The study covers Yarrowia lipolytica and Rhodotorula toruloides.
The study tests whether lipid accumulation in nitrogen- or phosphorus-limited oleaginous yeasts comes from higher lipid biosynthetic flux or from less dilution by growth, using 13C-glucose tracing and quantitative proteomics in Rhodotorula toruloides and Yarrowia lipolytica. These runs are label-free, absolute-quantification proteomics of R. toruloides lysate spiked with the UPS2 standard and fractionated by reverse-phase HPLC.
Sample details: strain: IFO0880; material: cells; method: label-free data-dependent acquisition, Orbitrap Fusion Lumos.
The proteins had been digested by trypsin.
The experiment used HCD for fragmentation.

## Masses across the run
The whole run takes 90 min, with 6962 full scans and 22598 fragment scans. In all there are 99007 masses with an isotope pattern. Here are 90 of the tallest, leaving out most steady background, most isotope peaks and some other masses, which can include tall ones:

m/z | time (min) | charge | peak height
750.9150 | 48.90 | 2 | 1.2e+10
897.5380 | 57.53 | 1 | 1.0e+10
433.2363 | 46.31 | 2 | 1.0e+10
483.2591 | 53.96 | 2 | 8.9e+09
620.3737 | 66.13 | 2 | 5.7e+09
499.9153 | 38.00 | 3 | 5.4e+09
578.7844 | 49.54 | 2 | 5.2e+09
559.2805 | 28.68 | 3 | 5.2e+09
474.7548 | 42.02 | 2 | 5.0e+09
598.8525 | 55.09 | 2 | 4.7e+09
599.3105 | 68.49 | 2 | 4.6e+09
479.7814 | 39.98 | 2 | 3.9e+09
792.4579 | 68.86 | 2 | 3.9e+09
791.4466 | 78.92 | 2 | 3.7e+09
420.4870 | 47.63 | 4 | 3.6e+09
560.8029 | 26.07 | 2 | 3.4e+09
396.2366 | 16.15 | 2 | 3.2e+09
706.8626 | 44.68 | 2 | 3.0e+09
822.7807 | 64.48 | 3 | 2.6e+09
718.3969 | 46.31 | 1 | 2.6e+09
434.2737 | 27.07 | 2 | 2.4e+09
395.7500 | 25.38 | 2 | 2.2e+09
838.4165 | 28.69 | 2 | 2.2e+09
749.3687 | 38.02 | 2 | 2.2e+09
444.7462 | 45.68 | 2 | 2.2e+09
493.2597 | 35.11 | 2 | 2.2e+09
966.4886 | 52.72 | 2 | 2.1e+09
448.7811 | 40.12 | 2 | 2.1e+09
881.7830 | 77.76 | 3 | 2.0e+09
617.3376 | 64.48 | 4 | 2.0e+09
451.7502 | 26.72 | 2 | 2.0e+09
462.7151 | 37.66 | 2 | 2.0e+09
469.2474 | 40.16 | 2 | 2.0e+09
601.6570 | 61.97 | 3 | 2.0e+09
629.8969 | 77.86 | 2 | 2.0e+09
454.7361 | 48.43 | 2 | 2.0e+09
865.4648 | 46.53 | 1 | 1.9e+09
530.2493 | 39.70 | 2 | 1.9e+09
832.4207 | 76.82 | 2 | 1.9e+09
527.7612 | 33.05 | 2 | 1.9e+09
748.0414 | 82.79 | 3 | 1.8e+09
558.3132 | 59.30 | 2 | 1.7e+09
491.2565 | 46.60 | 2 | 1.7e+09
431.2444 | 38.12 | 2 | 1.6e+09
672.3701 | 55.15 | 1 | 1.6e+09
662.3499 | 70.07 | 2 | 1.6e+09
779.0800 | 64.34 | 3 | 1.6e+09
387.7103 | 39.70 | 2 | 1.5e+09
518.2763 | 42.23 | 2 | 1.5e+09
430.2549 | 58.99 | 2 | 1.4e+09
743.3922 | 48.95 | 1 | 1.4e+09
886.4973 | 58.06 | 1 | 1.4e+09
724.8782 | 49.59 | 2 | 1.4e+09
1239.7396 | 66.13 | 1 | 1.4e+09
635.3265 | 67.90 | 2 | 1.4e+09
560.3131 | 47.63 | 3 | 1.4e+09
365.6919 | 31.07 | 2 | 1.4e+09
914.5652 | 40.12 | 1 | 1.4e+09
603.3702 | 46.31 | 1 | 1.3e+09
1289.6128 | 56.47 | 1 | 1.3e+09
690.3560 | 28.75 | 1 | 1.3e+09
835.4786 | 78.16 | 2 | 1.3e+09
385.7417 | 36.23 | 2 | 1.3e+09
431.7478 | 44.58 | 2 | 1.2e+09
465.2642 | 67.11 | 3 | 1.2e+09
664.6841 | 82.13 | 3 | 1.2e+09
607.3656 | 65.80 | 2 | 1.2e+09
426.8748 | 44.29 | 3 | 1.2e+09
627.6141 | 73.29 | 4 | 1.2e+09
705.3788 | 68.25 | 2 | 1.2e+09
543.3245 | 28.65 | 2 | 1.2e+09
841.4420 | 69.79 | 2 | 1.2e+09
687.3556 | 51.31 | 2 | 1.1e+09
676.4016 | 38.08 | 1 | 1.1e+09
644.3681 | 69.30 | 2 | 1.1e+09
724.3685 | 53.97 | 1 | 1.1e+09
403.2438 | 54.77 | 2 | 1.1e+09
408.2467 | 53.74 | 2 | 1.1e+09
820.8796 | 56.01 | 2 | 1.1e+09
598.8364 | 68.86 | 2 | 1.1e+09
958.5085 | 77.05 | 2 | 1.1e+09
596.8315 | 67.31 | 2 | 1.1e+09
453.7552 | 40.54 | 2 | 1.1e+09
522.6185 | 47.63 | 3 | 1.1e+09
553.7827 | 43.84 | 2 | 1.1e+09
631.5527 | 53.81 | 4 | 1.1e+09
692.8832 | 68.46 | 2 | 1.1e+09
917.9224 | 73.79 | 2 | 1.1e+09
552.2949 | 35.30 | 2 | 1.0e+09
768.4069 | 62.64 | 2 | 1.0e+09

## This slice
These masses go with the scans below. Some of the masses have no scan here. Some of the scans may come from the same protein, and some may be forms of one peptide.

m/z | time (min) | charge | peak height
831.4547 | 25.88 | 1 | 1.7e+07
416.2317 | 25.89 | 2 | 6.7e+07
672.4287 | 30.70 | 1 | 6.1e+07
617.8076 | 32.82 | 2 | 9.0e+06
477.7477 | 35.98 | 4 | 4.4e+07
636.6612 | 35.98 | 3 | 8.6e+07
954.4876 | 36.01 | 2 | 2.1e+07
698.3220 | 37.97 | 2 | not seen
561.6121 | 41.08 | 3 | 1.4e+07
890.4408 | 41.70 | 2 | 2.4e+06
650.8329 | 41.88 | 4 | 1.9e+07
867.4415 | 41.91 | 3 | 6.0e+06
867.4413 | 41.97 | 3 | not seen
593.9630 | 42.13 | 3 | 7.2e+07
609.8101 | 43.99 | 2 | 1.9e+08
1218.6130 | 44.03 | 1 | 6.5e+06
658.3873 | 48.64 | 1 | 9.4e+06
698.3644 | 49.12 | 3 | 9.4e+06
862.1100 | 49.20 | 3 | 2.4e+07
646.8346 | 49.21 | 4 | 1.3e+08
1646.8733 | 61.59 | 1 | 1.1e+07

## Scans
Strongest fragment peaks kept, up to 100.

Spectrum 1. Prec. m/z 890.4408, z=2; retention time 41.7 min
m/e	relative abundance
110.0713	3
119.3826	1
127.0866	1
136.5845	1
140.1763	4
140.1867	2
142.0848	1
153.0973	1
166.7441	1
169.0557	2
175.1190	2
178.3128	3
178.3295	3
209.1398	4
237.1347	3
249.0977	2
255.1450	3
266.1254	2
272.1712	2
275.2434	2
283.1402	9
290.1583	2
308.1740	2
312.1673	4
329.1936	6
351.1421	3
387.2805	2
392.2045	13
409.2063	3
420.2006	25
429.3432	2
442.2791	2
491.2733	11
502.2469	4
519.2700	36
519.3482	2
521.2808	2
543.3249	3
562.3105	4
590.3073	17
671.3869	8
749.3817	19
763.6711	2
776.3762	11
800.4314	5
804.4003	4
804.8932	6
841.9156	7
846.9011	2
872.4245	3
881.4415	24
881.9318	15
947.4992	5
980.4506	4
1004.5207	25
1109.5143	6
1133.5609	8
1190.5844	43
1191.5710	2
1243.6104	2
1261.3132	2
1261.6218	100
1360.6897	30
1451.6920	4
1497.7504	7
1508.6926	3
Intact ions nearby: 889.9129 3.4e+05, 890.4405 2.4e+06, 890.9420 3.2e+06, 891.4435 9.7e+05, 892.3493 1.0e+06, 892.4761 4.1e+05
Fragment ions: 175.1190 (y1+), 272.1712 (y2+), 329.1936 (y3+), 442.2791 (y4+), 543.3249 (y5+), 671.3869 (y7+), 800.4314 (y8+), 947.4992 (y9+), 1004.5207 (y10+), 1133.5609 (y11+), 1190.5844 (y12+), 1261.6218 (y13+), 1360.6897 (y14+), 1497.7504 (y15+), 749.3817 (y15++), 841.9156 (y17++), 283.1402 (b3+), 420.2006 (b4+), 519.2700 (b5+), 590.3073 (b6+), 776.3762 (b8+), 980.4506 (b10+), 1109.5143 (b11+), 1451.6920 (b15+), 312.1673 (y3-NH3+), 1243.6104 (y13-H2O+), 804.4003 (y16-H2O++), 804.8932 (y16-NH3++), 502.2469 (b5-NH3+), 127.0866 (a2+), 255.1450 (a3+), 392.2045 (a4+), 491.2733 (a5+), 562.3105 (a6+), 881.4415 (p-H2O++), 881.9318 (p-NH3++), 209.1398 (int HV-CO), 237.1347 (int HV), 266.1254 (int QH), 308.1740 (int HVA), 110.0713 (imm H)
ID: PGQHVAGEGFEGATLGPR 99%

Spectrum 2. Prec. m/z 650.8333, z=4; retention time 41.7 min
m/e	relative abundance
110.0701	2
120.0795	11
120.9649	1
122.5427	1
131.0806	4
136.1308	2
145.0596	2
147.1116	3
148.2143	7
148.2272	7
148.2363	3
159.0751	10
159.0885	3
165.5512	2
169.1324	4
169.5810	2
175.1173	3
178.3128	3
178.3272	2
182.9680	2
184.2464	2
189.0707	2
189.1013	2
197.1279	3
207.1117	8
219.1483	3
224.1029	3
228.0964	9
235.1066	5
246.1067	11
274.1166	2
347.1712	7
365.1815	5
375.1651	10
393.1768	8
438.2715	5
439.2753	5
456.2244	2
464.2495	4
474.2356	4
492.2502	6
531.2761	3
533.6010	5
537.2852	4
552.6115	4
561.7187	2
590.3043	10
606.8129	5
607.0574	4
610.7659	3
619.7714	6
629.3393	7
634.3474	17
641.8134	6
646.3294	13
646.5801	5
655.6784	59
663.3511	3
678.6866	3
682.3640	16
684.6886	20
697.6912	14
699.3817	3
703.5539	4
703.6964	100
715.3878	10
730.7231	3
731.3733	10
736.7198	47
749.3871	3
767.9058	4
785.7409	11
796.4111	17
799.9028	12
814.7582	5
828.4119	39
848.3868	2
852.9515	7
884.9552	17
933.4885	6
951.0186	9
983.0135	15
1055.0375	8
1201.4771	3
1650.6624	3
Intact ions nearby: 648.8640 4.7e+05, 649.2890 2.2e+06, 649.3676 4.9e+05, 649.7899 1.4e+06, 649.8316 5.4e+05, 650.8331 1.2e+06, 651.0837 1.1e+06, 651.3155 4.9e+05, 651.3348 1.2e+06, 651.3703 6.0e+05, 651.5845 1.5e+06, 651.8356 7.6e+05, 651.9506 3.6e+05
Fragment ions: 175.1173 (y1+), 933.4885 (y9+), 629.3393 (y12++), 731.3733 (y14++), 799.9028 (y15++), 533.6010 (y15+++), 828.4119 (y16++), 552.6115 (y16+++), 884.9552 (y17++), 590.3043 (y17+++), 983.0135 (y19++), 655.6784 (y19+++), 684.6886 (y20+++), 1055.0375 (y21++), 703.6964 (y21+++), 736.7198 (y22+++), 785.7409 (y23+++), 814.7582 (y24+++), 159.0751 (b2+), 246.1067 (b3+), 393.1768 (b4+), 492.2502 (b5+), 767.9058 (y15-CH4SO++), 796.4111 (y16-CH4SO++), 852.9515 (y17-CH4SO++), 951.0186 (y19-CH4SO++), 228.0964 (b3-H2O+), 375.1651 (b4-H2O+), 474.2356 (b5-H2O+), 131.0806 (a2+), 365.1815 (a4+), 464.2495 (a5+), 646.3294 (p-H2O++++), 646.5801 (p-NH3++++), 145.0596 (int GS), 169.1324 (int PV-CO), 197.1279 (int PV), 207.1117 (int SF-CO), 235.1066 (int SF), 110.0701 (imm H), 120.0795 (imm F)
ID: TGSFVGSPVLGHGM[Oxidation]PARPPPQQGGPR 99%

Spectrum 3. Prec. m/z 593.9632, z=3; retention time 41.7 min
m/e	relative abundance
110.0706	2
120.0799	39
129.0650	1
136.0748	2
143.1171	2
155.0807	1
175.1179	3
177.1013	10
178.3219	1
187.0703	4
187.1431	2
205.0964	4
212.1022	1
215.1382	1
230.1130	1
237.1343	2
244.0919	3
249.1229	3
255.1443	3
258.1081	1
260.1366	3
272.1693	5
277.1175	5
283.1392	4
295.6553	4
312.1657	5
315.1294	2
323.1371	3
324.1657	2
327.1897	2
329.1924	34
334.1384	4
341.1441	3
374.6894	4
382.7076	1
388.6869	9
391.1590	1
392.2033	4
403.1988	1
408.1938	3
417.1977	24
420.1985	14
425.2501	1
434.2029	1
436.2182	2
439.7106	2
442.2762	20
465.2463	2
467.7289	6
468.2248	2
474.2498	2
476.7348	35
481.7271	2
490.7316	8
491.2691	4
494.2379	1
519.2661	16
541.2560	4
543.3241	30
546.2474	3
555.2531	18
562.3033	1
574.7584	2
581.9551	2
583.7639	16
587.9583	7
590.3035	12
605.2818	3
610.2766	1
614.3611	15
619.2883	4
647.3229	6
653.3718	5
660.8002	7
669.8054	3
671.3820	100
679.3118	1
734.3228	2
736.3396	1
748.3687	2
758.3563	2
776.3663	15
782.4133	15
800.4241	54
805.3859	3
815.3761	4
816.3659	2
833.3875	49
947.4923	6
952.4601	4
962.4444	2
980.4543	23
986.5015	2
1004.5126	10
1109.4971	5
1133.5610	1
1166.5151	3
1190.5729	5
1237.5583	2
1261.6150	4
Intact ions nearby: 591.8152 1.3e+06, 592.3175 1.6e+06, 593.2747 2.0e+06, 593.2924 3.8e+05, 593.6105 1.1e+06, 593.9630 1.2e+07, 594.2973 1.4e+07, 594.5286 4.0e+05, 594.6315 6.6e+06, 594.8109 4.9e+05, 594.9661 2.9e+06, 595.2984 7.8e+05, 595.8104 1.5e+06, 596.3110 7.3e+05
Same neutral mass as scan 1, in a different charge state and at about the same time. Recurring here: scan 1's y5+, y7+, y8+, y9+, y10+, y11+, y12+ and y13+.
Fragment ions: 175.1179 (y1+), 272.1693 (y2+), 329.1924 (y3+), 442.2762 (y4+), 543.3241 (y5+), 614.3611 (y6+), 671.3820 (y7+), 800.4241 (y8+), 947.4923 (y9+), 474.2498 (y9++), 1004.5126 (y10+), 1133.5610 (y11+), 1190.5729 (y12+), 1261.6150 (y13+), 155.0807 (b2+), 283.1392 (b3+), 420.1985 (b4+), 519.2661 (b5+), 260.1366 (b5++), 590.3035 (b6+), 295.6553 (b6++), 647.3229 (b7+), 324.1657 (b7++), 776.3663 (b8+), 388.6869 (b8++), 833.3875 (b9+), 417.1977 (b9++), 980.4543 (b10+), 490.7316 (b10++), 1109.4971 (b11+), 555.2531 (b11++), 1166.5151 (b12+), 583.7639 (b12++), 1237.5583 (b13+), 619.2883 (b13++), 669.8054 (b14++), 312.1657 (y3-NH3+), 425.2501 (y4-NH3+), 653.3718 (y7-H2O+), 327.1897 (y7-H2O++), 782.4133 (y8-H2O+), 392.2033 (y8-NH3++), 465.2463 (y9-H2O++), 986.5015 (y10-H2O+), 758.3563 (b8-H2O+), 815.3761 (b9-H2O+), 816.3659 (b9-NH3+), 408.1938 (b9-H2O++), 962.4444 (b10-H2O+), 481.7271 (b10-H2O++), 546.2474 (b11-H2O++), 574.7584 (b12-H2O++), 610.2766 (b13-H2O++), 660.8002 (b14-H2O++), 255.1443 (a3+), 491.2691 (a5+), 748.3687 (a8+), 952.4601 (a10+), 587.9583 (p-H2O+++), 129.0650 (int AG), 177.1013 (int GF-CO), 187.0703 (int GE), 187.1431 (int TL-CO), 205.0964 (int GF), 212.1022 (int GAT-H2O), 215.1382 (int TL), 230.1130 (int GAT), 237.1343 (int HV), 244.0919 (int GEG), 249.1229 (int FE-CO), 258.1081 (int AGE), 277.1175 (int FE), 315.1294 (int AGEG), 334.1384 (int EGF), 391.1590 (int GEGF), 110.0706 (imm H), 120.0799 (imm F)
ID: PGQHVAGEGFEGATLGPR 99%

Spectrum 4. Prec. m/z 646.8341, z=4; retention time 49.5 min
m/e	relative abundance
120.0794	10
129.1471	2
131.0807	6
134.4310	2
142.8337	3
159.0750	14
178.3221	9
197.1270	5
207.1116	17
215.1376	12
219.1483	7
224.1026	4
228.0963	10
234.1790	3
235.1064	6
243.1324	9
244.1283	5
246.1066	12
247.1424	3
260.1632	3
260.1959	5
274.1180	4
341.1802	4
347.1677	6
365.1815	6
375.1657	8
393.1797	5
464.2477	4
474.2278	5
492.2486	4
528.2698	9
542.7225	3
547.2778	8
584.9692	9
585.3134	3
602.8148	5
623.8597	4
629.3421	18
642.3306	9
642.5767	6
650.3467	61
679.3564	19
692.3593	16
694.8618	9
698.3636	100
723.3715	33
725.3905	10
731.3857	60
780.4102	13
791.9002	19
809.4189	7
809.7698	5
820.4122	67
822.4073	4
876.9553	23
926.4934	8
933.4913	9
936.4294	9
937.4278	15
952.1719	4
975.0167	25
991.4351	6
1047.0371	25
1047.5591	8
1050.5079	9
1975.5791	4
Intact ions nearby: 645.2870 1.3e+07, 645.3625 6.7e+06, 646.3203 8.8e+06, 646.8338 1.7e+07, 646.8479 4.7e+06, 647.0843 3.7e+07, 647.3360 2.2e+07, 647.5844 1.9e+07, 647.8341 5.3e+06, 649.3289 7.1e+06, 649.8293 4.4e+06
Relative to scan 2, the neutral mass is about 16.00 Da lighter. Shared peaks include that scan's b2+, b3+, b4+, b5+, y9+ and y12++. Moved by the same mass, divided by the ion's charge: that scan's y14++ to 723.3715, y15++ to 791.9002, y15+++ to 528.2698, y16++ to 820.4122, y16+++ to 547.2778.
Fragment ions: 642.3306 (y6+), 933.4913 (y9+), 629.3421 (y12++), 694.8618 (y13++), 723.3715 (y14++), 791.9002 (y15++), 528.2698 (y15+++), 820.4122 (y16++), 547.2778 (y16+++), 876.9553 (y17++), 584.9692 (y17+++), 926.4934 (y18++), 975.0167 (y19++), 650.3467 (y19+++), 679.3564 (y20+++), 1047.0371 (y21++), 698.3636 (y21+++), 731.3857 (y22+++), 780.4102 (y23+++), 809.4189 (y24+++), 159.0750 (b2+), 246.1066 (b3+), 393.1797 (b4+), 492.2486 (b5+), 228.0963 (b3-H2O+), 375.1657 (b4-H2O+), 474.2278 (b5-H2O+), 131.0807 (a2+), 365.1815 (a4+), 464.2477 (a5+), 642.5767 (p-NH3++++), 197.1270 (int PV), 207.1116 (int SF-CO), 219.1483 (int FV-CO), 235.1064 (int SF), 244.1283 (int VGS), 247.1424 (int FV), 341.1802 (int VGSP), 120.0794 (imm F)
ID: TGSFVGSPVLGHGMPARPPPQQGGPR 99%

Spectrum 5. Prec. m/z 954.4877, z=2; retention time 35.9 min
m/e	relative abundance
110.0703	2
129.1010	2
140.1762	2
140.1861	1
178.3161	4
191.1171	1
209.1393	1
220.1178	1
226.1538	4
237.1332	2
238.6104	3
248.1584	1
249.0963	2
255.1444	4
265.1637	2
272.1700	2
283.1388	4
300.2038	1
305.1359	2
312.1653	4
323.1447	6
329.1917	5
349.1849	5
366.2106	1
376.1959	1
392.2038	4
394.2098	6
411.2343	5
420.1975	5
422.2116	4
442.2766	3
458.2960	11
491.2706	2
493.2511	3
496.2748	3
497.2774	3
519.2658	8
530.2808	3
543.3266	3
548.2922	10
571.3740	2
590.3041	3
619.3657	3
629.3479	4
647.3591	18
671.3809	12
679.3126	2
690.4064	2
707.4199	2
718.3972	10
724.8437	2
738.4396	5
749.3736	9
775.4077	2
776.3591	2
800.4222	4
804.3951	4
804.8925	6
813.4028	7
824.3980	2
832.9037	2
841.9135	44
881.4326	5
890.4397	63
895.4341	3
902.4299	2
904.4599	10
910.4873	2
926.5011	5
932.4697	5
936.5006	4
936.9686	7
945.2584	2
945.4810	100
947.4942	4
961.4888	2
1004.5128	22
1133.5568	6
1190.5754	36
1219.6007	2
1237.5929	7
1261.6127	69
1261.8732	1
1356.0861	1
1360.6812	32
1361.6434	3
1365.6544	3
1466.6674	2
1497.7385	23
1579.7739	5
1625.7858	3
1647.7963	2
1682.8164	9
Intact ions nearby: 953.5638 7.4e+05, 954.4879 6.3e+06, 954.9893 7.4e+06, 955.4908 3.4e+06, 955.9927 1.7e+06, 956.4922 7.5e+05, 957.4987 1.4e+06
Against scan 3, the neutral mass is about 128.09 Da heavier. Recurring here: scan 3's y5+, y7+, y8+, y9+, y10+, y11+, y12+ and y13+. Shifted by that mass: scan 3's b3+ to 411.2343 (b4+ here), b4+ to 548.2922 (b5+ here), b5+ to 647.3591 (b6+ here), b6+ to 718.3972 (b7+ here), b8+ to 904.4599 (b9+ here).
Fragment ions: 272.1700 (y2+), 329.1917 (y3+), 442.2766 (y4+), 543.3266 (y5+), 671.3809 (y7+), 800.4222 (y8+), 947.4942 (y9+), 1004.5128 (y10+), 1133.5568 (y11+), 1190.5754 (y12+), 1261.6127 (y13+), 1360.6812 (y14+), 1497.7385 (y15+), 749.3736 (y15++), 1625.7858 (y16+), 813.4028 (y16++), 1682.8164 (y17+), 841.9135 (y17++), 890.4397 (y18++), 226.1538 (b2+), 411.2343 (b4+), 548.2922 (b5+), 647.3591 (b6+), 718.3972 (b7+), 904.4599 (b9+), 961.4888 (b10+), 1237.5929 (b12+), 1365.6544 (b14+), 1579.7739 (b16+), 255.1444 (y2-NH3+), 312.1653 (y3-NH3+), 804.3951 (y16-H2O++), 804.8925 (y16-NH3++), 832.9037 (y17-H2O++), 881.4326 (y18-H2O++), 265.1637 (b3-H2O+), 394.2098 (b4-NH3+), 530.2808 (b5-H2O+), 629.3479 (b6-H2O+), 724.8437 (b15-H2O++), 619.3657 (a6+), 690.4064 (a7+), 945.4810 (p-H2O++), 209.1393 (int HV-CO), 237.1332 (int HV), 283.1388 (int PGQ), 323.1447 (int GQH), 420.1975 (int PGQH), 422.2116 (int GQHV), 519.2658 (int PGQHV), 590.3041 (int PGQHVA), 110.0703 (imm H)
ID: KPGQHVAGEGFEGATLGPR 99%

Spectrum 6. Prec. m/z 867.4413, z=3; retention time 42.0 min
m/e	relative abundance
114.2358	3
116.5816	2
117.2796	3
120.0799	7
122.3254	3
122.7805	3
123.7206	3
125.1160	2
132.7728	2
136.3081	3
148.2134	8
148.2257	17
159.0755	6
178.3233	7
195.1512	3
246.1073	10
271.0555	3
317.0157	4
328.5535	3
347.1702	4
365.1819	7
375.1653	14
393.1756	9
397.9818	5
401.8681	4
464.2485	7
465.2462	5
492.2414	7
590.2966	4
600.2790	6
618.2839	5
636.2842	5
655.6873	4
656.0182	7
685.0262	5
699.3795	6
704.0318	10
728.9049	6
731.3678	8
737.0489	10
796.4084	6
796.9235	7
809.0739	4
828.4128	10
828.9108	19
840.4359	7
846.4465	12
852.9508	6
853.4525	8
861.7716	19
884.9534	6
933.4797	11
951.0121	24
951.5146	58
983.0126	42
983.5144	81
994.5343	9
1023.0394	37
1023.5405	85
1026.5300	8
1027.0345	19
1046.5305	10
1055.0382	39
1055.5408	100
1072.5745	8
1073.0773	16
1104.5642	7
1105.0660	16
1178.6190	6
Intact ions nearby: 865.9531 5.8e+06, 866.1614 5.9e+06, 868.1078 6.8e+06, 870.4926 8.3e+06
Same neutral mass as scan 2, at another charge and at about the same time. Recurring here: scan 2's b4+, b5+, y9+, y14++, y16++, y17++, y19++ and y21++.
Fragment ions: 933.4797 (y9+), 731.3678 (y14++), 828.4128 (y16++), 884.9534 (y17++), 983.0126 (y19++), 1026.5300 (y20++), 1055.0382 (y21++), 1104.5642 (y22++), 159.0755 (b2+), 246.1073 (b3+), 393.1756 (b4+), 492.2414 (b5+), 1072.5745 (y10-NH3+), 796.4084 (y16-CH4SO++), 852.9508 (y17-CH4SO++), 951.0121 (y19-CH4SO++), 994.5343 (y20-CH4SO++), 1023.0394 (y21-CH4SO++), 1046.5305 (y21-NH3++), 375.1653 (b4-H2O+), 618.2839 (b7-H2O+), 365.1819 (a4+), 464.2485 (a5+), 861.7716 (p-NH3+++), 120.0799 (imm F), 828.9108 (y16++ 13C), 853.4525 (y17-CH4SO++ 13C), 983.5144 (y19++ 13C), 1023.5405 (y21-CH4SO++ 13C), 1105.0660 (y22++ 13C)
ID: TGSFVGSPVLGHGM[Oxidation]PARPPPQQGGPR 90%

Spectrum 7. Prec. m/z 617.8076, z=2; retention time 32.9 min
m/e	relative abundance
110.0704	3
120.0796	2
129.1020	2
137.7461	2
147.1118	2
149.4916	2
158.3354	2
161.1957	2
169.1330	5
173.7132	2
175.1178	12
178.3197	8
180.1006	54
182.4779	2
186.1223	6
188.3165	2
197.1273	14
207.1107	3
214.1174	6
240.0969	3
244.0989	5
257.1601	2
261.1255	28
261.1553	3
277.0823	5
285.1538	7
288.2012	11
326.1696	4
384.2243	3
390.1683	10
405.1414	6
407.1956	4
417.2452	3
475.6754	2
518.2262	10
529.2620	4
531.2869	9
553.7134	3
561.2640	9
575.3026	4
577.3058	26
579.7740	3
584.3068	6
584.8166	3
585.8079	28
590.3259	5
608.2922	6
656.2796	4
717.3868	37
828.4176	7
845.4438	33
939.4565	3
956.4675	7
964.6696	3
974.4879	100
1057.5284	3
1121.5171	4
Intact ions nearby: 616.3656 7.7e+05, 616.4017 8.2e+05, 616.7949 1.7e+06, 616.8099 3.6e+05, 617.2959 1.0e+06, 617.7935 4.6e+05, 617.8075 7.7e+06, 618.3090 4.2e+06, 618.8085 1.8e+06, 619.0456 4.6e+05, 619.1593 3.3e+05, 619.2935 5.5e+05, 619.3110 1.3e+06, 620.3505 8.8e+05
Fragment ions: 175.1178 (y1+), 288.2012 (y2+), 417.2452 (y3+), 531.2869 (y4+), 717.3868 (y6+), 845.4438 (y7+), 974.4879 (y8+), 1121.5171 (y9+), 561.2640 (y9++), 261.1255 (b2+), 390.1683 (b3+), 518.2262 (b4+), 828.4176 (y7-NH3+), 956.4675 (y8-H2O+), 1057.5284 (y9-CH4SO+), 529.2620 (y9-CH4SO++), 197.1273 (b2-CH4SO+), 326.1696 (b3-CH4SO+), 585.8079 (p-CH4SO++), 277.0823 (int M[Oxidation]E), 405.1414 (int M[Oxidation]EQ)
ID: LM[Oxidation]EQVSNEIR 99%

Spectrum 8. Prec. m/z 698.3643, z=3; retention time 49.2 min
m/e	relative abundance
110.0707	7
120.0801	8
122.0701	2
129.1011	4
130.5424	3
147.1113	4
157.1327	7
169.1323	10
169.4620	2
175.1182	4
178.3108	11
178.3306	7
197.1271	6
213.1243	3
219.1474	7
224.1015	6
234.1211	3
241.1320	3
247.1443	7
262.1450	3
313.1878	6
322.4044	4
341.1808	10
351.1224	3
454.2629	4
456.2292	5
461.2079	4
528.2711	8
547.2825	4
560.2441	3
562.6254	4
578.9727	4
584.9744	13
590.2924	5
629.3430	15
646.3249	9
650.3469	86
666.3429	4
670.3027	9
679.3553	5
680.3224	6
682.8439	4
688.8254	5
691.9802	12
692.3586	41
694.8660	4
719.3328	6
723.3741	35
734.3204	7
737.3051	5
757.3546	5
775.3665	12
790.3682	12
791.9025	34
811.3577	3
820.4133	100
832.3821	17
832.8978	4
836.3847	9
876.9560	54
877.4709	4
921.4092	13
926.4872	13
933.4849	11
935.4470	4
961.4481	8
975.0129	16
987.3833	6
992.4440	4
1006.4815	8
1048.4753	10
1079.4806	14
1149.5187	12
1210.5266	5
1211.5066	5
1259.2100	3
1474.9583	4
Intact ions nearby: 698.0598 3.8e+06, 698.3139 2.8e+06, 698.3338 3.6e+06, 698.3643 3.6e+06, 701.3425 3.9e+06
Relative to scan 4, this peptide measures about 491.24 Da lighter. Recurring here: that scan's y14++, y15++, y16++, y17++, y18++, y19++, y19+++ and y20+++.
Fragment ions: 175.1182 (y1+), 933.4849 (y9+), 629.3430 (y12++), 694.8660 (y13++), 723.3741 (y14++), 791.9025 (y15++), 820.4133 (y16++), 876.9560 (y17++), 926.4872 (y18++), 975.0129 (y19++), 650.3469 (y19+++), 679.3553 (y20+++), 341.1808 (b4+), 454.2629 (b5+), 224.1015 (b3-H2O+), 313.1878 (a4+), 692.3586 (p-H2O+++), 169.1323 (int PV-CO), 197.1271 (int PV), 110.0707 (imm H)
ID: GSPVLGHGMPARPPPQQGGPR 99%

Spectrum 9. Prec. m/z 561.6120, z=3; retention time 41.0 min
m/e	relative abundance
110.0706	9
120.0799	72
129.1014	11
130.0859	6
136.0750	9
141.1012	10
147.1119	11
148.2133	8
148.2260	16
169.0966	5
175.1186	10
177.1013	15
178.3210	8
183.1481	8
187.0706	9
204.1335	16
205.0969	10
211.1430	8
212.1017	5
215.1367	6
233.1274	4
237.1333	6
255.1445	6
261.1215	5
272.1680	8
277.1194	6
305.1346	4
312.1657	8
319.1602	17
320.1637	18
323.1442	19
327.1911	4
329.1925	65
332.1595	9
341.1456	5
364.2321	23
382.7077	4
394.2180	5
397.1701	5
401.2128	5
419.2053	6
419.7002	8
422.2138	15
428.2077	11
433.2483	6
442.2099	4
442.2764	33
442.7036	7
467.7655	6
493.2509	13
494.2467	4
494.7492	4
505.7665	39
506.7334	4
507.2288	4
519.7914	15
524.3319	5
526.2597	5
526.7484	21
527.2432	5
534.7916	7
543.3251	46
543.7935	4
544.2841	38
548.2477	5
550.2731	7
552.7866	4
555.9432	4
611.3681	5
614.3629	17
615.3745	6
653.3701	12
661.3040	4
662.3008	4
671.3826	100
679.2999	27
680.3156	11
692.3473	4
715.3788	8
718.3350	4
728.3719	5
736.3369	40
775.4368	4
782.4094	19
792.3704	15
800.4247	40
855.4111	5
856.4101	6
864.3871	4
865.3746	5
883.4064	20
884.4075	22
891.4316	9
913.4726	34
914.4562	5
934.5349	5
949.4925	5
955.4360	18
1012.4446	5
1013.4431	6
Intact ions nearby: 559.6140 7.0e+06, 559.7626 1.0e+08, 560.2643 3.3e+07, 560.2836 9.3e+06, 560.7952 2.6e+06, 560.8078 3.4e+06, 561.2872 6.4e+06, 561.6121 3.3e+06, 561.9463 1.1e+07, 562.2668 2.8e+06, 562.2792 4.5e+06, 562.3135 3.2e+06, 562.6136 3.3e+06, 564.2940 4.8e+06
Compared with scan 1, this peptide measures about 97.05 Da lighter. Recurring here: scan 1's y1+, y2+, y3+, y4+, y5+, y7+ and y8+. Shifted by that mass: that scan's b4+ to 323.1442 (b3+ here), b5+ to 422.2138 (b4+ here), b6+ to 493.2509 (b5+ here), b10+ to 883.4064 (b9+ here), b11+ to 1012.4446 (b10+ here).
Fragment ions: 175.1186 (y1+), 272.1680 (y2+), 329.1925 (y3+), 442.2764 (y4+), 543.3251 (y5+), 614.3629 (y6+), 671.3826 (y7+), 800.4247 (y8+), 323.1442 (b3+), 422.2138 (b4+), 493.2509 (b5+), 550.2731 (b6+), 736.3369 (b8+), 883.4064 (b9+), 442.2099 (b9++), 1012.4446 (b10+), 255.1445 (y2-NH3+), 312.1657 (y3-NH3+), 653.3701 (y7-H2O+), 327.1911 (y7-H2O++), 782.4094 (y8-H2O+), 494.2467 (y10-NH3++), 305.1346 (b3-H2O+), 661.3040 (b7-H2O+), 394.2180 (a4+), 855.4111 (a9+), 177.1013 (int GF-CO), 187.0706 (int GE), 205.0969 (int GF), 215.1367 (int TL), 237.1333 (int HV), 277.1194 (int FE), 110.0706 (imm H), 120.0799 (imm F), 494.7492 (y10-NH3++ 13C), 884.4075 (b9+ 13C), 1013.4431 (b10+ 13C)
ID: GQHVAGEGFEGATLGPR 99%

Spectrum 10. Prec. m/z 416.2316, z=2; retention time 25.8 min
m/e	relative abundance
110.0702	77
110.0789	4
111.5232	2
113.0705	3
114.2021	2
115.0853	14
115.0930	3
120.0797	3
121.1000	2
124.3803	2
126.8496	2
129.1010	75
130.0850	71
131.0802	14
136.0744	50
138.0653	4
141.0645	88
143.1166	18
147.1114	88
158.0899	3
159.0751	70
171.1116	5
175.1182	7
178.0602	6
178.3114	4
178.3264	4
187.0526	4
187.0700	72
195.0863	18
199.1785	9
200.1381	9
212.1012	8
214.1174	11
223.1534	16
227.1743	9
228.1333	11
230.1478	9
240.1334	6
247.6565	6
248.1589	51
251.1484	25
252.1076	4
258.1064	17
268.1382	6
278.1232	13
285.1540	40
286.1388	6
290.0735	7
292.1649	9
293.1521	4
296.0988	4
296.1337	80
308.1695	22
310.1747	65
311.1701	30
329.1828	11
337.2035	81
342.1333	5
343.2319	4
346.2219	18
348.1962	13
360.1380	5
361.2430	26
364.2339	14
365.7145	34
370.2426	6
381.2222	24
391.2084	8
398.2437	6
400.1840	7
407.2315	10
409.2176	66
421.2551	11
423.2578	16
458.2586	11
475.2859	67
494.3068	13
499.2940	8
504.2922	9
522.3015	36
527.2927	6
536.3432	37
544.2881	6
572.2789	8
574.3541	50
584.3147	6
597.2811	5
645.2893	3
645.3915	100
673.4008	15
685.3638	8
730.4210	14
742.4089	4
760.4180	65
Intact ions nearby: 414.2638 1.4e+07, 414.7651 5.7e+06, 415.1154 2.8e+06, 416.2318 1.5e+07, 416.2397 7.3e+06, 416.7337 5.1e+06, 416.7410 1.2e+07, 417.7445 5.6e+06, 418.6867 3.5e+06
Fragment ions: 147.1114 (y1+), 248.1589 (y2+), 361.2430 (y3+), 475.2859 (y4+), 574.3541 (y5+), 645.3915 (y6+), 760.4180 (y7+), 187.0700 (b2+), 258.1064 (b3+), 129.1010 (y1-H2O+), 130.0850 (y1-NH3+), 230.1478 (y2-H2O+), 343.2319 (y3-H2O+), 458.2586 (y4-NH3+), 742.4089 (y7-H2O+), 159.0751 (a2+), 407.2315 (p-H2O++), 285.1540 (int AVN), 286.1388 (int DAV), 311.1701 (int NLT-H2O), 329.1828 (int NLT), 400.1840 (int DAVN)
ID: ADAVNLTK 99%

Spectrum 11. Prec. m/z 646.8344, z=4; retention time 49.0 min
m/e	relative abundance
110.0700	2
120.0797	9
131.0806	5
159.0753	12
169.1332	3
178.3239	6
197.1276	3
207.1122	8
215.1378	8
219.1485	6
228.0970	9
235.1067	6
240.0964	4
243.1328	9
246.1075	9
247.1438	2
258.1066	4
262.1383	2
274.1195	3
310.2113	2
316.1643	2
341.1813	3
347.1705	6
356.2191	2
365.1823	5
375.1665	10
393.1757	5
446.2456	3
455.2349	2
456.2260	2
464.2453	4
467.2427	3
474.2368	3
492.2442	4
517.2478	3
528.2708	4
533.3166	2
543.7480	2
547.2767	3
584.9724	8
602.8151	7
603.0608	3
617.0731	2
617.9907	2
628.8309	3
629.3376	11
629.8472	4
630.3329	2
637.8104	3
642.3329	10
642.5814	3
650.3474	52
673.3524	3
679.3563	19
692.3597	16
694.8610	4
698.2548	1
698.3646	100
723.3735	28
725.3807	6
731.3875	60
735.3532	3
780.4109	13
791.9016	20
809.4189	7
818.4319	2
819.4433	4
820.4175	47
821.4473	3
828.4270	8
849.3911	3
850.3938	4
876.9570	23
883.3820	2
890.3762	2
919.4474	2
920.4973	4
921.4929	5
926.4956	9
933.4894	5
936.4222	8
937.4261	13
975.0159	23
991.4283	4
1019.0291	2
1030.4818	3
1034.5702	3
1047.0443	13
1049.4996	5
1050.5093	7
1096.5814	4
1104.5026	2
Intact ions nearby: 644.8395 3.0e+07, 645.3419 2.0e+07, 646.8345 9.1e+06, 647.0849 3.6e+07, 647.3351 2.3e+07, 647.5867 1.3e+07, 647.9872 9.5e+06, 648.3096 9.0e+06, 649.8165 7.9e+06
The same precursor as scan 4 and at about the same time. Recurring here: that scan's y19++, y19+++, y20+++, y21++, y21+++, y22+++, y23+++ and y24+++.
Fragment ions: 642.3329 (y6+), 933.4894 (y9+), 467.2427 (y9++), 629.3376 (y12++), 694.8610 (y13++), 723.3735 (y14++), 791.9016 (y15++), 528.2708 (y15+++), 820.4175 (y16++), 547.2767 (y16+++), 876.9570 (y17++), 584.9724 (y17+++), 926.4956 (y18++), 617.9907 (y18+++), 975.0159 (y19++), 650.3474 (y19+++), 679.3563 (y20+++), 1047.0443 (y21++), 698.3646 (y21+++), 1096.5814 (y22++), 731.3875 (y22+++), 780.4109 (y23+++), 809.4189 (y24+++), 828.4270 (y25+++), 159.0753 (b2+), 246.1075 (b3+), 393.1757 (b4+), 492.2442 (b5+), 228.0970 (b3-H2O+), 375.1665 (b4-H2O+), 474.2368 (b5-H2O+), 131.0806 (a2+), 365.1823 (a4+), 642.5814 (p-NH3++++), 169.1332 (int PV-CO), 197.1276 (int PV), 207.1122 (int SF-CO), 219.1485 (int FV-CO), 235.1067 (int SF), 247.1438 (int FV), 310.2113 (int PVL), 341.1813 (int VGSP), 110.0700 (imm H), 120.0797 (imm F)
ID: TGSFVGSPVLGHGMPARPPPQQGGPR 99%

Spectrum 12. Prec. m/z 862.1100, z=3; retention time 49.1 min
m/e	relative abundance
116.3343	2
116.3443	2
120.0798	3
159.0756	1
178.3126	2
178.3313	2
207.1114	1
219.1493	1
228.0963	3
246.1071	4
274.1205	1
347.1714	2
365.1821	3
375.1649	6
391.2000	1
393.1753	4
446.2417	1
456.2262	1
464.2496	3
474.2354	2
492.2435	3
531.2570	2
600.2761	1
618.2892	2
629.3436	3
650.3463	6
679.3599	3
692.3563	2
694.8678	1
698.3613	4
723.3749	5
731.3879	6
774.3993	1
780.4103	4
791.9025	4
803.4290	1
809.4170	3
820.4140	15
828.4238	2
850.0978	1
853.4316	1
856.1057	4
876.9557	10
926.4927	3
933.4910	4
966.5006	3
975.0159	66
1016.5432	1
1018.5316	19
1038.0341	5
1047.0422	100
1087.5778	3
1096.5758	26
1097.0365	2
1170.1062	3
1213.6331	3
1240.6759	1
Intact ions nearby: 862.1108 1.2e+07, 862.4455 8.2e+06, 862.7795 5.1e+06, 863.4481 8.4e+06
The same neutral mass as scan 11, in a different charge state and at about the same time. The peaks in common include that scan's y17++, y18++, y19++, y21++, y22++, y23+++, y24+++ and y25+++.
Fragment ions: 933.4910 (y9+), 629.3436 (y12++), 694.8678 (y13++), 723.3749 (y14++), 791.9025 (y15++), 820.4140 (y16++), 876.9557 (y17++), 926.4927 (y18++), 975.0159 (y19++), 1018.5316 (y20++), 1047.0422 (y21++), 1096.5758 (y22++), 1170.1062 (y23++), 780.4103 (y23+++), 1213.6331 (y24++), 809.4170 (y24+++), 828.4238 (y25+++), 159.0756 (b2+), 246.1071 (b3+), 393.1753 (b4+), 492.2435 (b5+), 966.5006 (y19-NH3++), 1038.0341 (y21-H2O++), 1087.5778 (y22-H2O++), 228.0963 (b3-H2O+), 375.1649 (b4-H2O+), 474.2354 (b5-H2O+), 531.2570 (b6-H2O+), 618.2892 (b7-H2O+), 365.1821 (a4+), 464.2496 (a5+), 856.1057 (p-H2O+++), 391.2000 (int GSFV), 120.0798 (imm F)
ID: TGSFVGSPVLGHGMPARPPPQQGGPR 99%

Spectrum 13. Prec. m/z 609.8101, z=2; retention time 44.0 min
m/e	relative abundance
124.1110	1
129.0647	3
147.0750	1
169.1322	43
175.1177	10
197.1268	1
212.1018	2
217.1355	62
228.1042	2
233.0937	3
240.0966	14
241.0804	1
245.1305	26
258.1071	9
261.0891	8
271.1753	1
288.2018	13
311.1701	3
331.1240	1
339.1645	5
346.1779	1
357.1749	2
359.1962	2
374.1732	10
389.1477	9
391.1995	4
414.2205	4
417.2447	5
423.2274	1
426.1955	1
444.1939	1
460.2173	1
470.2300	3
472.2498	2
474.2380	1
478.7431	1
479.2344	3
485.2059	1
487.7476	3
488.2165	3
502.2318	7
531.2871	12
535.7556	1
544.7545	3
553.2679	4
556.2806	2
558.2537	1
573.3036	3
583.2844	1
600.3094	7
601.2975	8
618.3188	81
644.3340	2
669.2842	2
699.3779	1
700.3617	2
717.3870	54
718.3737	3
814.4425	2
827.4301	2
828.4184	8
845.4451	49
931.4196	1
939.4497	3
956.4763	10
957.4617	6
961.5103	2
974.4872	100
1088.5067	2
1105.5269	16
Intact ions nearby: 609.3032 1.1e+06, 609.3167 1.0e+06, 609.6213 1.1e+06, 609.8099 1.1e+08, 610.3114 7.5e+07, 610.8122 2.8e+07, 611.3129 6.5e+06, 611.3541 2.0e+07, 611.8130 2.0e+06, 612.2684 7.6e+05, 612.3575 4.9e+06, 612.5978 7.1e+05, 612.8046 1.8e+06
Against scan 7, this peptide measures about 15.99 Da lighter. The peaks in common include scan 7's y1+, y2+, y3+, y4+, y6+, y7+ and y8+. Moved by the same mass, divided by the ion's charge: scan 7's b2+ to 245.1305, b3+ to 374.1732, b4+ to 502.2318, y9+ to 1105.5269, y9++ to 553.2679.
Fragment ions: 175.1177 (y1+), 288.2018 (y2+), 417.2447 (y3+), 531.2871 (y4+), 618.3188 (y5+), 717.3870 (y6+), 359.1962 (y6++), 845.4451 (y7+), 423.2274 (y7++), 974.4872 (y8+), 487.7476 (y8++), 1105.5269 (y9+), 553.2679 (y9++), 245.1305 (b2+), 374.1732 (b3+), 502.2318 (b4+), 601.2975 (b5+), 931.4196 (b8+), 271.1753 (y2-NH3+), 600.3094 (y5-H2O+), 699.3779 (y6-H2O+), 700.3617 (y6-NH3+), 827.4301 (y7-H2O+), 828.4184 (y7-NH3+), 414.2205 (y7-H2O++), 956.4763 (y8-H2O+), 957.4617 (y8-NH3+), 478.7431 (y8-H2O++), 479.2344 (y8-NH3++), 1088.5067 (y9-NH3+), 544.7545 (y9-NH3++), 485.2059 (b4-NH3+), 583.2844 (b5-H2O+), 217.1355 (a2+), 346.1779 (a3+), 474.2380 (a4+), 573.3036 (a5+), 233.0937 (int ME-CO), 240.0966 (int EQ-H2O), 258.1071 (int EQ), 261.0891 (int ME), 331.1240 (int SNE), 339.1645 (int EQV-H2O), 357.1749 (int EQV), 389.1477 (int MEQ), 488.2165 (int MEQV)
ID: LMEQVSNEIR 99%

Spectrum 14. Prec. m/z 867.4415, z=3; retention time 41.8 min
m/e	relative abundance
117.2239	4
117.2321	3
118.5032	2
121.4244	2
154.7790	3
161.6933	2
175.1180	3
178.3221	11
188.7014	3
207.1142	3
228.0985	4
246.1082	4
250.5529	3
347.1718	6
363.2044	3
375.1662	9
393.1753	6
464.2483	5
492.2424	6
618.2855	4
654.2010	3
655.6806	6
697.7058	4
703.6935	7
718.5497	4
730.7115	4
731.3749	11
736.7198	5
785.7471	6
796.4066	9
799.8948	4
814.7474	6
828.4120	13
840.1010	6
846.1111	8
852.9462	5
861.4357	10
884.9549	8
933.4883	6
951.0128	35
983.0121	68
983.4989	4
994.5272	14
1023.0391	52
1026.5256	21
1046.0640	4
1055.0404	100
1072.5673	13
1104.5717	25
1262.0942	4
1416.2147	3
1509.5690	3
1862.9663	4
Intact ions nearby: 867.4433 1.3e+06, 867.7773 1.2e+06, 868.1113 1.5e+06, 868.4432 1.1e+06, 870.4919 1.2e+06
The same precursor as scan 6 and at about the same time. Shared peaks include scan 6's y9+, y14++, y16++, y17++, y19++, y20++, y21++ and y22++.
Fragment ions: 175.1180 (y1+), 933.4883 (y9+), 731.3749 (y14++), 799.8948 (y15++), 828.4120 (y16++), 884.9549 (y17++), 983.0121 (y19++), 1026.5256 (y20++), 1055.0404 (y21++), 1104.5717 (y22++), 814.7474 (y24+++), 246.1082 (b3+), 393.1753 (b4+), 492.2424 (b5+), 1072.5673 (y10-NH3+), 796.4066 (y16-CH4SO++), 951.0128 (y19-CH4SO++), 994.5272 (y20-CH4SO++), 1023.0391 (y21-CH4SO++), 228.0985 (b3-H2O+), 375.1662 (b4-H2O+), 618.2855 (b7-H2O+), 464.2483 (a5+), 846.1111 (p-CH4SO+++), 861.4357 (p-H2O+++)
ID: TGSFVGSPVLGHGM[Oxidation]PARPPPQQGGPR 90%

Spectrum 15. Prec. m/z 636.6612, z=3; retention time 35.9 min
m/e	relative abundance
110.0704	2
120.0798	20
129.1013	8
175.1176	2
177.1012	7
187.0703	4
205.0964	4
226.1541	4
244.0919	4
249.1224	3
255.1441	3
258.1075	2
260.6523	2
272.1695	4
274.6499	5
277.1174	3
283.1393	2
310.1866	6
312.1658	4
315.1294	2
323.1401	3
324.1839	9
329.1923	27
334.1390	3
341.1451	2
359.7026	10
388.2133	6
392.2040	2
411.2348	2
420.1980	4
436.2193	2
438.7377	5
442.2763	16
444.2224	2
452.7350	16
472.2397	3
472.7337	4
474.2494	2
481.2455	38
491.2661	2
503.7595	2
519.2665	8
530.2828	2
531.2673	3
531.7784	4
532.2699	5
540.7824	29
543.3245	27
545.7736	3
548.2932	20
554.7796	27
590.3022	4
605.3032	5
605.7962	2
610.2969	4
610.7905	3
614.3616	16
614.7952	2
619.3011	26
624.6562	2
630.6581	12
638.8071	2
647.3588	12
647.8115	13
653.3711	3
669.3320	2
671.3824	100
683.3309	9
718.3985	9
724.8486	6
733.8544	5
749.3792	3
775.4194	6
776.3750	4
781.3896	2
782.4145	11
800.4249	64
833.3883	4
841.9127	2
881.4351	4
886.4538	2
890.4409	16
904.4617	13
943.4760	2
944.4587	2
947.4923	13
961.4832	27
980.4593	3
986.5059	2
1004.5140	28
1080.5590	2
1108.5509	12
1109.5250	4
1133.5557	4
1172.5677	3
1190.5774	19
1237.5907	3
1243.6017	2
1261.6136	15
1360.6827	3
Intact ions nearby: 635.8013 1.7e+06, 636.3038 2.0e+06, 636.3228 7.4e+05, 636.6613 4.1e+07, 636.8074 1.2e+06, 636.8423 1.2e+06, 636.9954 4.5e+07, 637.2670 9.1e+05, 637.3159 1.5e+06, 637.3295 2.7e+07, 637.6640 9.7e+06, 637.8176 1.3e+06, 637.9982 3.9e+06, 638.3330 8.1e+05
Same neutral mass as scan 5, in a different charge state and at about the same time. The peaks in common include that scan's y10+, y11+, y12+, y13+, y14+, y15++, y17++ and y18++.
Fragment ions: 175.1176 (y1+), 272.1695 (y2+), 329.1923 (y3+), 442.2763 (y4+), 543.3245 (y5+), 614.3616 (y6+), 671.3824 (y7+), 800.4249 (y8+), 947.4923 (y9+), 474.2494 (y9++), 1004.5140 (y10+), 1133.5557 (y11+), 1190.5774 (y12+), 1261.6136 (y13+), 1360.6827 (y14+), 749.3792 (y15++), 841.9127 (y17++), 890.4409 (y18++), 226.1541 (b2+), 411.2348 (b4+), 548.2932 (b5+), 274.6499 (b5++), 647.3588 (b6+), 324.1839 (b6++), 718.3985 (b7+), 359.7026 (b7++), 775.4194 (b8+), 388.2133 (b8++), 904.4617 (b9+), 452.7350 (b9++), 961.4832 (b10+), 481.2455 (b10++), 1108.5509 (b11+), 554.7796 (b11++), 1237.5907 (b12+), 619.3011 (b12++), 647.8115 (b13++), 683.3309 (b14++), 733.8544 (b15++), 255.1441 (y2-NH3+), 312.1658 (y3-NH3+), 653.3711 (y7-H2O+), 782.4145 (y8-H2O+), 392.2040 (y8-NH3++), 986.5059 (y10-H2O+), 1172.5677 (y12-H2O+), 1243.6017 (y13-H2O+), 881.4351 (y18-H2O++), 530.2828 (b5-H2O+), 531.2673 (b5-NH3+), 886.4538 (b9-H2O+), 444.2224 (b9-NH3++), 943.4760 (b10-H2O+), 944.4587 (b10-NH3+), 472.2397 (b10-H2O++), 472.7337 (b10-NH3++), 545.7736 (b11-H2O++), 610.2969 (b12-H2O++), 610.7905 (b12-NH3++), 638.8071 (b13-H2O++), 724.8486 (b15-H2O++), 781.3896 (b16-H2O++), 1080.5590 (a11+), 630.6581 (p-H2O+++), 177.1012 (int GF-CO), 187.0703 (int GE), 205.0964 (int GF), 244.0919 (int GEG), 249.1224 (int FE-CO), 258.1075 (int AGE), 277.1174 (int FE), 283.1393 (int PGQ), 315.1294 (int AGEG), 334.1390 (int EGF), 420.1980 (int PGQH), 519.2665 (int PGQHV), 590.3022 (int PGQHVA), 110.0704 (imm H), 120.0798 (imm F)
ID: KPGQHVAGEGFEGATLGPR 99%

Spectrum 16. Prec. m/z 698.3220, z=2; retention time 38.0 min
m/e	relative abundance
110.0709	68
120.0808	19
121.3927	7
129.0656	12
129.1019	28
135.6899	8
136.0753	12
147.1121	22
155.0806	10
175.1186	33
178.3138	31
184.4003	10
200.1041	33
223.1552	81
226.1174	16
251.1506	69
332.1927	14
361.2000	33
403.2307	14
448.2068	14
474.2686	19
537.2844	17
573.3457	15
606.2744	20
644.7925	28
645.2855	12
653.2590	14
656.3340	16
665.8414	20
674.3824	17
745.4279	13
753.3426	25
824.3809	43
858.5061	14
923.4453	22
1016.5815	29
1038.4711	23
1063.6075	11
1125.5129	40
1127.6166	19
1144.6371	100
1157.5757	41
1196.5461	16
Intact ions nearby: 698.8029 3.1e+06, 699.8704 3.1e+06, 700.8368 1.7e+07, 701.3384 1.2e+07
Fragment ions: 147.1121 (y1+), 448.2068 (y4+), 606.2744 (y6+), 753.3426 (y7+), 824.3809 (y8+), 923.4453 (y9+), 1038.4711 (y10+), 1125.5129 (y11+), 1196.5461 (y12+), 129.0656 (b2+), 200.1041 (b3+), 129.1019 (y1-H2O+), 120.0808 (imm F)
ID: GAAASDVAFGTAN[Deamidated]DK 85%

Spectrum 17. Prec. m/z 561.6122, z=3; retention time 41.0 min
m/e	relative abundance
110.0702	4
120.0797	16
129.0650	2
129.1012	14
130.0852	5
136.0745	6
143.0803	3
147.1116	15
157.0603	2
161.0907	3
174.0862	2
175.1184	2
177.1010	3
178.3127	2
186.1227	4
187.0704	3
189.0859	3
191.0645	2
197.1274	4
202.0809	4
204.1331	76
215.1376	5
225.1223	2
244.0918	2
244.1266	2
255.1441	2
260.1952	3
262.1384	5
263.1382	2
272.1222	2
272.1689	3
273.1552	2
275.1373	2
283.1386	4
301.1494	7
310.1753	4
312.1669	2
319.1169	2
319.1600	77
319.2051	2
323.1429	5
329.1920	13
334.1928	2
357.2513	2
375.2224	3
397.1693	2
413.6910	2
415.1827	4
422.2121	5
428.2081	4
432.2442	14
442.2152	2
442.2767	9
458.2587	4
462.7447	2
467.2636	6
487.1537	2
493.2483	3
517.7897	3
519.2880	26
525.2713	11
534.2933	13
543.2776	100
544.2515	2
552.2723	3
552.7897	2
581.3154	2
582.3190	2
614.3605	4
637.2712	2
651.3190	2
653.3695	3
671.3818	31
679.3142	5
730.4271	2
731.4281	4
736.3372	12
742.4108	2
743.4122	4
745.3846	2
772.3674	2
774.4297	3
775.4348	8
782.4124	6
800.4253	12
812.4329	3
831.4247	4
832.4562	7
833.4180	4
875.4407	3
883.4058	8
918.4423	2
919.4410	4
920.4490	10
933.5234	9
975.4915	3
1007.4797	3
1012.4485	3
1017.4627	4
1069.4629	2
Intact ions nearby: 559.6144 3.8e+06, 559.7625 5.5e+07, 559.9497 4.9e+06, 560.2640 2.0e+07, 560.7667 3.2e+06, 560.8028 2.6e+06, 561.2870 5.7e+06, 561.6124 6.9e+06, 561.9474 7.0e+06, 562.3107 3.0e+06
Same precursor as scan 9 and at about the same time. Shared peaks include scan 9's b10+, y1+, y2+, y3+, y4+, y6+, y7+ and y8+.
Fragment ions: 175.1184 (y1+), 272.1689 (y2+), 329.1920 (y3+), 442.2767 (y4+), 614.3605 (y6+), 671.3818 (y7+), 800.4253 (y8+), 323.1429 (b3+), 422.2121 (b4+), 493.2483 (b5+), 679.3142 (b7+), 736.3372 (b8+), 883.4058 (b9+), 1012.4485 (b10+), 1069.4629 (b11+), 255.1441 (y2-NH3+), 312.1669 (y3-NH3+), 653.3695 (y7-H2O+), 782.4124 (y8-H2O+), 651.3190 (a7+), 244.0918 (int GEG), 110.0702 (imm H), 120.0797 (imm F)
ID: GQHVAGEGFEGATLGPR 99%

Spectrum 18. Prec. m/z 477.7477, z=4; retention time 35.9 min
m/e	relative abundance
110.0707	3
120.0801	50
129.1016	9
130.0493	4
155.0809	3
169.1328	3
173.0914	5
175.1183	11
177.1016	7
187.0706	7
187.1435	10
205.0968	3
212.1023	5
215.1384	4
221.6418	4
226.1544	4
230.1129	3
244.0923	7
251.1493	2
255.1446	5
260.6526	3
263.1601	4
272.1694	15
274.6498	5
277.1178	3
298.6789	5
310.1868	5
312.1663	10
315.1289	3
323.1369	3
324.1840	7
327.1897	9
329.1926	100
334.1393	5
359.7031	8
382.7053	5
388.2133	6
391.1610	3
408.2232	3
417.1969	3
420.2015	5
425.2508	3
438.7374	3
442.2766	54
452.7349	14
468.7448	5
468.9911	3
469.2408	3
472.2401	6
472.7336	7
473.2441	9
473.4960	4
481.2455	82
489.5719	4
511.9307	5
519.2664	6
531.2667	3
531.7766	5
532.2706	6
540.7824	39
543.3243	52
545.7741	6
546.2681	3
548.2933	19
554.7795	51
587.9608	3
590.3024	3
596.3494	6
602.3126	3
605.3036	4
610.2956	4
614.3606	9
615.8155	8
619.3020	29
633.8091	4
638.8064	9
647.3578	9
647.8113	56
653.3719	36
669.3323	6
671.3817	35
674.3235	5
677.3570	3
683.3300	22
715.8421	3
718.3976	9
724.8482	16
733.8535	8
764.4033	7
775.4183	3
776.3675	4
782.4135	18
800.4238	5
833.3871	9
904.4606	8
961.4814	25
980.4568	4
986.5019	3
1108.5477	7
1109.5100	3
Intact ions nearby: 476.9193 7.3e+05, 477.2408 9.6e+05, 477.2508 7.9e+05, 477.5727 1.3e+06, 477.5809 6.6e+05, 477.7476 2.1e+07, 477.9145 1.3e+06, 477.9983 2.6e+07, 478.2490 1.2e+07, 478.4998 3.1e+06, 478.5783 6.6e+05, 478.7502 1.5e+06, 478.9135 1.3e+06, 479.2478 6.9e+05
Same neutral mass as scan 15, in a different charge state and at about the same time. Shared peaks include scan 15's y1+, y2+, y3+, y4+, y5+, y6+, y7+ and y8+.
Fragment ions: 175.1183 (y1+), 272.1694 (y2+), 329.1926 (y3+), 442.2766 (y4+), 221.6418 (y4++), 543.3243 (y5+), 614.3606 (y6+), 671.3817 (y7+), 800.4238 (y8+), 226.1544 (b2+), 548.2933 (b5+), 274.6498 (b5++), 647.3578 (b6+), 324.1840 (b6++), 718.3976 (b7+), 359.7031 (b7++), 775.4183 (b8+), 388.2133 (b8++), 904.4606 (b9+), 452.7349 (b9++), 961.4814 (b10+), 481.2455 (b10++), 1108.5477 (b11+), 554.7795 (b11++), 619.3020 (b12++), 647.8113 (b13++), 683.3300 (b14++), 733.8535 (b15++), 489.5719 (b15+++), 546.2681 (b17+++), 255.1446 (y2-NH3+), 312.1663 (y3-NH3+), 425.2508 (y4-NH3+), 263.1601 (y5-H2O++), 596.3494 (y6-H2O+), 298.6789 (y6-H2O++), 653.3719 (y7-H2O+), 327.1897 (y7-H2O++), 782.4135 (y8-H2O+), 986.5019 (y10-H2O+), 531.2667 (b5-NH3+), 472.2401 (b10-H2O++), 472.7336 (b10-NH3++), 545.7741 (b11-H2O++), 610.2956 (b12-H2O++), 638.8064 (b13-H2O++), 674.3235 (b14-H2O++), 724.8482 (b15-H2O++), 473.2441 (p-H2O++++), 473.4960 (p-NH3++++), 155.0809 (int PG), 173.0914 (int AT), 177.1016 (int GF-CO), 187.0706 (int GE), 187.1435 (int TL-CO), 205.0968 (int GF), 212.1023 (int GAT-H2O), 215.1384 (int TL), 230.1129 (int GAT), 244.0923 (int GEG), 277.1178 (int FE), 315.1289 (int AGEG), 334.1393 (int EGF), 391.1610 (int GEGF), 420.2015 (int PGQH), 519.2664 (int PGQHV), 590.3024 (int PGQHVA), 110.0707 (imm H), 120.0801 (imm F)
ID: KPGQHVAGEGFEGATLGPR 99%

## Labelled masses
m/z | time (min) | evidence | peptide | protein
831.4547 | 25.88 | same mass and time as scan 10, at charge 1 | ADAVNLTK | BY PROTMAP: gi|472587272|gb|EMS24771.1| translation initiation factor eIF-4F [Rhodosporidium toruloides NP11] gi|647401199|emb|CDR47281.1| RHTO0S14e01486g1_1 [Rhodosporidium toruloides] (A0A0K3CEB0)
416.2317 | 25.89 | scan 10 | ADAVNLTK | BY PROTMAP: gi|472587272|gb|EMS24771.1| translation initiation factor eIF-4F [Rhodosporidium toruloides NP11] gi|647401199|emb|CDR47281.1| RHTO0S14e01486g1_1 [Rhodosporidium toruloides] (A0A0K3CEB0)
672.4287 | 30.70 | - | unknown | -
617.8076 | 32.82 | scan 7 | LM[Oxidation]EQVSNEIR | BY PROTMAP: gi|472587272|gb|EMS24771.1| translation initiation factor eIF-4F [Rhodosporidium toruloides NP11] gi|647401199|emb|CDR47281.1| RHTO0S14e01486g1_1 [Rhodosporidium toruloides] (A0A0K3CEB0)
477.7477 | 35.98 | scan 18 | KPGQHVAGEGFEGATLGPR | BY PROTMAP: gi|472587272|gb|EMS24771.1| translation initiation factor eIF-4F [Rhodosporidium toruloides NP11] gi|647401199|emb|CDR47281.1| RHTO0S14e01486g1_1 [Rhodosporidium toruloides] (A0A0K3CEB0)
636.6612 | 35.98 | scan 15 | KPGQHVAGEGFEGATLGPR | BY PROTMAP: gi|472587272|gb|EMS24771.1| translation initiation factor eIF-4F [Rhodosporidium toruloides NP11] gi|647401199|emb|CDR47281.1| RHTO0S14e01486g1_1 [Rhodosporidium toruloides] (A0A0K3CEB0)
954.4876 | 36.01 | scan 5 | KPGQHVAGEGFEGATLGPR | BY PROTMAP: gi|472587272|gb|EMS24771.1| translation initiation factor eIF-4F [Rhodosporidium toruloides NP11] gi|647401199|emb|CDR47281.1| RHTO0S14e01486g1_1 [Rhodosporidium toruloides] (A0A0K3CEB0)
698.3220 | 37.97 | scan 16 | GAAASDVAFGTAN[Deamidated]DK | BY PROTMAP: gi|472587272|gb|EMS24771.1| translation initiation factor eIF-4F [Rhodosporidium toruloides NP11] gi|647401199|emb|CDR47281.1| RHTO0S14e01486g1_1 [Rhodosporidium toruloides] (A0A0K3CEB0)
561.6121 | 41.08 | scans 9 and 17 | GQHVAGEGFEGATLGPR | BY PROTMAP: gi|472587272|gb|EMS24771.1| translation initiation factor eIF-4F [Rhodosporidium toruloides NP11] gi|647401199|emb|CDR47281.1| RHTO0S14e01486g1_1 [Rhodosporidium toruloides] (A0A0K3CEB0)
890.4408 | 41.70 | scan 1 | PGQHVAGEGFEGATLGPR | BY PROTMAP: gi|472587272|gb|EMS24771.1| translation initiation factor eIF-4F [Rhodosporidium toruloides NP11] gi|647401199|emb|CDR47281.1| RHTO0S14e01486g1_1 [Rhodosporidium toruloides] (A0A0K3CEB0)
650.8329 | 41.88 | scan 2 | TGSFVGSPVLGHGM[Oxidation]PARPPPQQGGPR | BY PROTMAP: gi|472587272|gb|EMS24771.1| translation initiation factor eIF-4F [Rhodosporidium toruloides NP11] gi|647401199|emb|CDR47281.1| RHTO0S14e01486g1_1 [Rhodosporidium toruloides] (A0A0K3CEB0)
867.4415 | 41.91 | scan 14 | TGSFVGSPVLGHGM[Oxidation]PARPPPQQGGPR | BY PROTMAP: gi|472587272|gb|EMS24771.1| translation initiation factor eIF-4F [Rhodosporidium toruloides NP11] gi|647401199|emb|CDR47281.1| RHTO0S14e01486g1_1 [Rhodosporidium toruloides] (A0A0K3CEB0)
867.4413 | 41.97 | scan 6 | TGSFVGSPVLGHGM[Oxidation]PARPPPQQGGPR | BY PROTMAP: gi|472587272|gb|EMS24771.1| translation initiation factor eIF-4F [Rhodosporidium toruloides NP11] gi|647401199|emb|CDR47281.1| RHTO0S14e01486g1_1 [Rhodosporidium toruloides] (A0A0K3CEB0)
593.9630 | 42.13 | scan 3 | PGQHVAGEGFEGATLGPR | BY PROTMAP: gi|472587272|gb|EMS24771.1| translation initiation factor eIF-4F [Rhodosporidium toruloides NP11] gi|647401199|emb|CDR47281.1| RHTO0S14e01486g1_1 [Rhodosporidium toruloides] (A0A0K3CEB0)
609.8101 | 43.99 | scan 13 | LMEQVSNEIR | BY PROTMAP: gi|472587272|gb|EMS24771.1| translation initiation factor eIF-4F [Rhodosporidium toruloides NP11] gi|647401199|emb|CDR47281.1| RHTO0S14e01486g1_1 [Rhodosporidium toruloides] (A0A0K3CEB0)
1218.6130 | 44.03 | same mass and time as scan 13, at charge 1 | LMEQVSNEIR | BY PROTMAP: gi|472587272|gb|EMS24771.1| translation initiation factor eIF-4F [Rhodosporidium toruloides NP11] gi|647401199|emb|CDR47281.1| RHTO0S14e01486g1_1 [Rhodosporidium toruloides] (A0A0K3CEB0)
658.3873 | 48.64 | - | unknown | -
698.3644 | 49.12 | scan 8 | GSPVLGHGMPARPPPQQGGPR | BY PROTMAP: gi|472587272|gb|EMS24771.1| translation initiation factor eIF-4F [Rhodosporidium toruloides NP11] gi|647401199|emb|CDR47281.1| RHTO0S14e01486g1_1 [Rhodosporidium toruloides] (A0A0K3CEB0)
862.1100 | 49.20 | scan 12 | TGSFVGSPVLGHGMPARPPPQQGGPR | BY PROTMAP: gi|472587272|gb|EMS24771.1| translation initiation factor eIF-4F [Rhodosporidium toruloides NP11] gi|647401199|emb|CDR47281.1| RHTO0S14e01486g1_1 [Rhodosporidium toruloides] (A0A0K3CEB0)
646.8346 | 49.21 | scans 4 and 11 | TGSFVGSPVLGHGMPARPPPQQGGPR | BY PROTMAP: gi|472587272|gb|EMS24771.1| translation initiation factor eIF-4F [Rhodosporidium toruloides NP11] gi|647401199|emb|CDR47281.1| RHTO0S14e01486g1_1 [Rhodosporidium toruloides] (A0A0K3CEB0)
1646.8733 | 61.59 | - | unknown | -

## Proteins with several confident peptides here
- Scans 1, 2, 3, 4, 5, 6, 7, 8, 9, 10, 11, 12, 13, 14, 15, 16, 17 and 18: 8 peptides of BY PROTMAP: gi|472587272|gb|EMS24771.1| translation initiation factor eIF-4F [Rhodosporidium toruloides NP11] gi|647401199|emb|CDR47281.1| RHTO0S14e01486g1_1 [Rhodosporidium toruloides] (FGENESH: predicted gene_2.561, A0A0K3CEB0). These scans cover residues 267-281, 459-484, 1102-1120, 1211-1220 and 1647-1654 of its 1744 residues.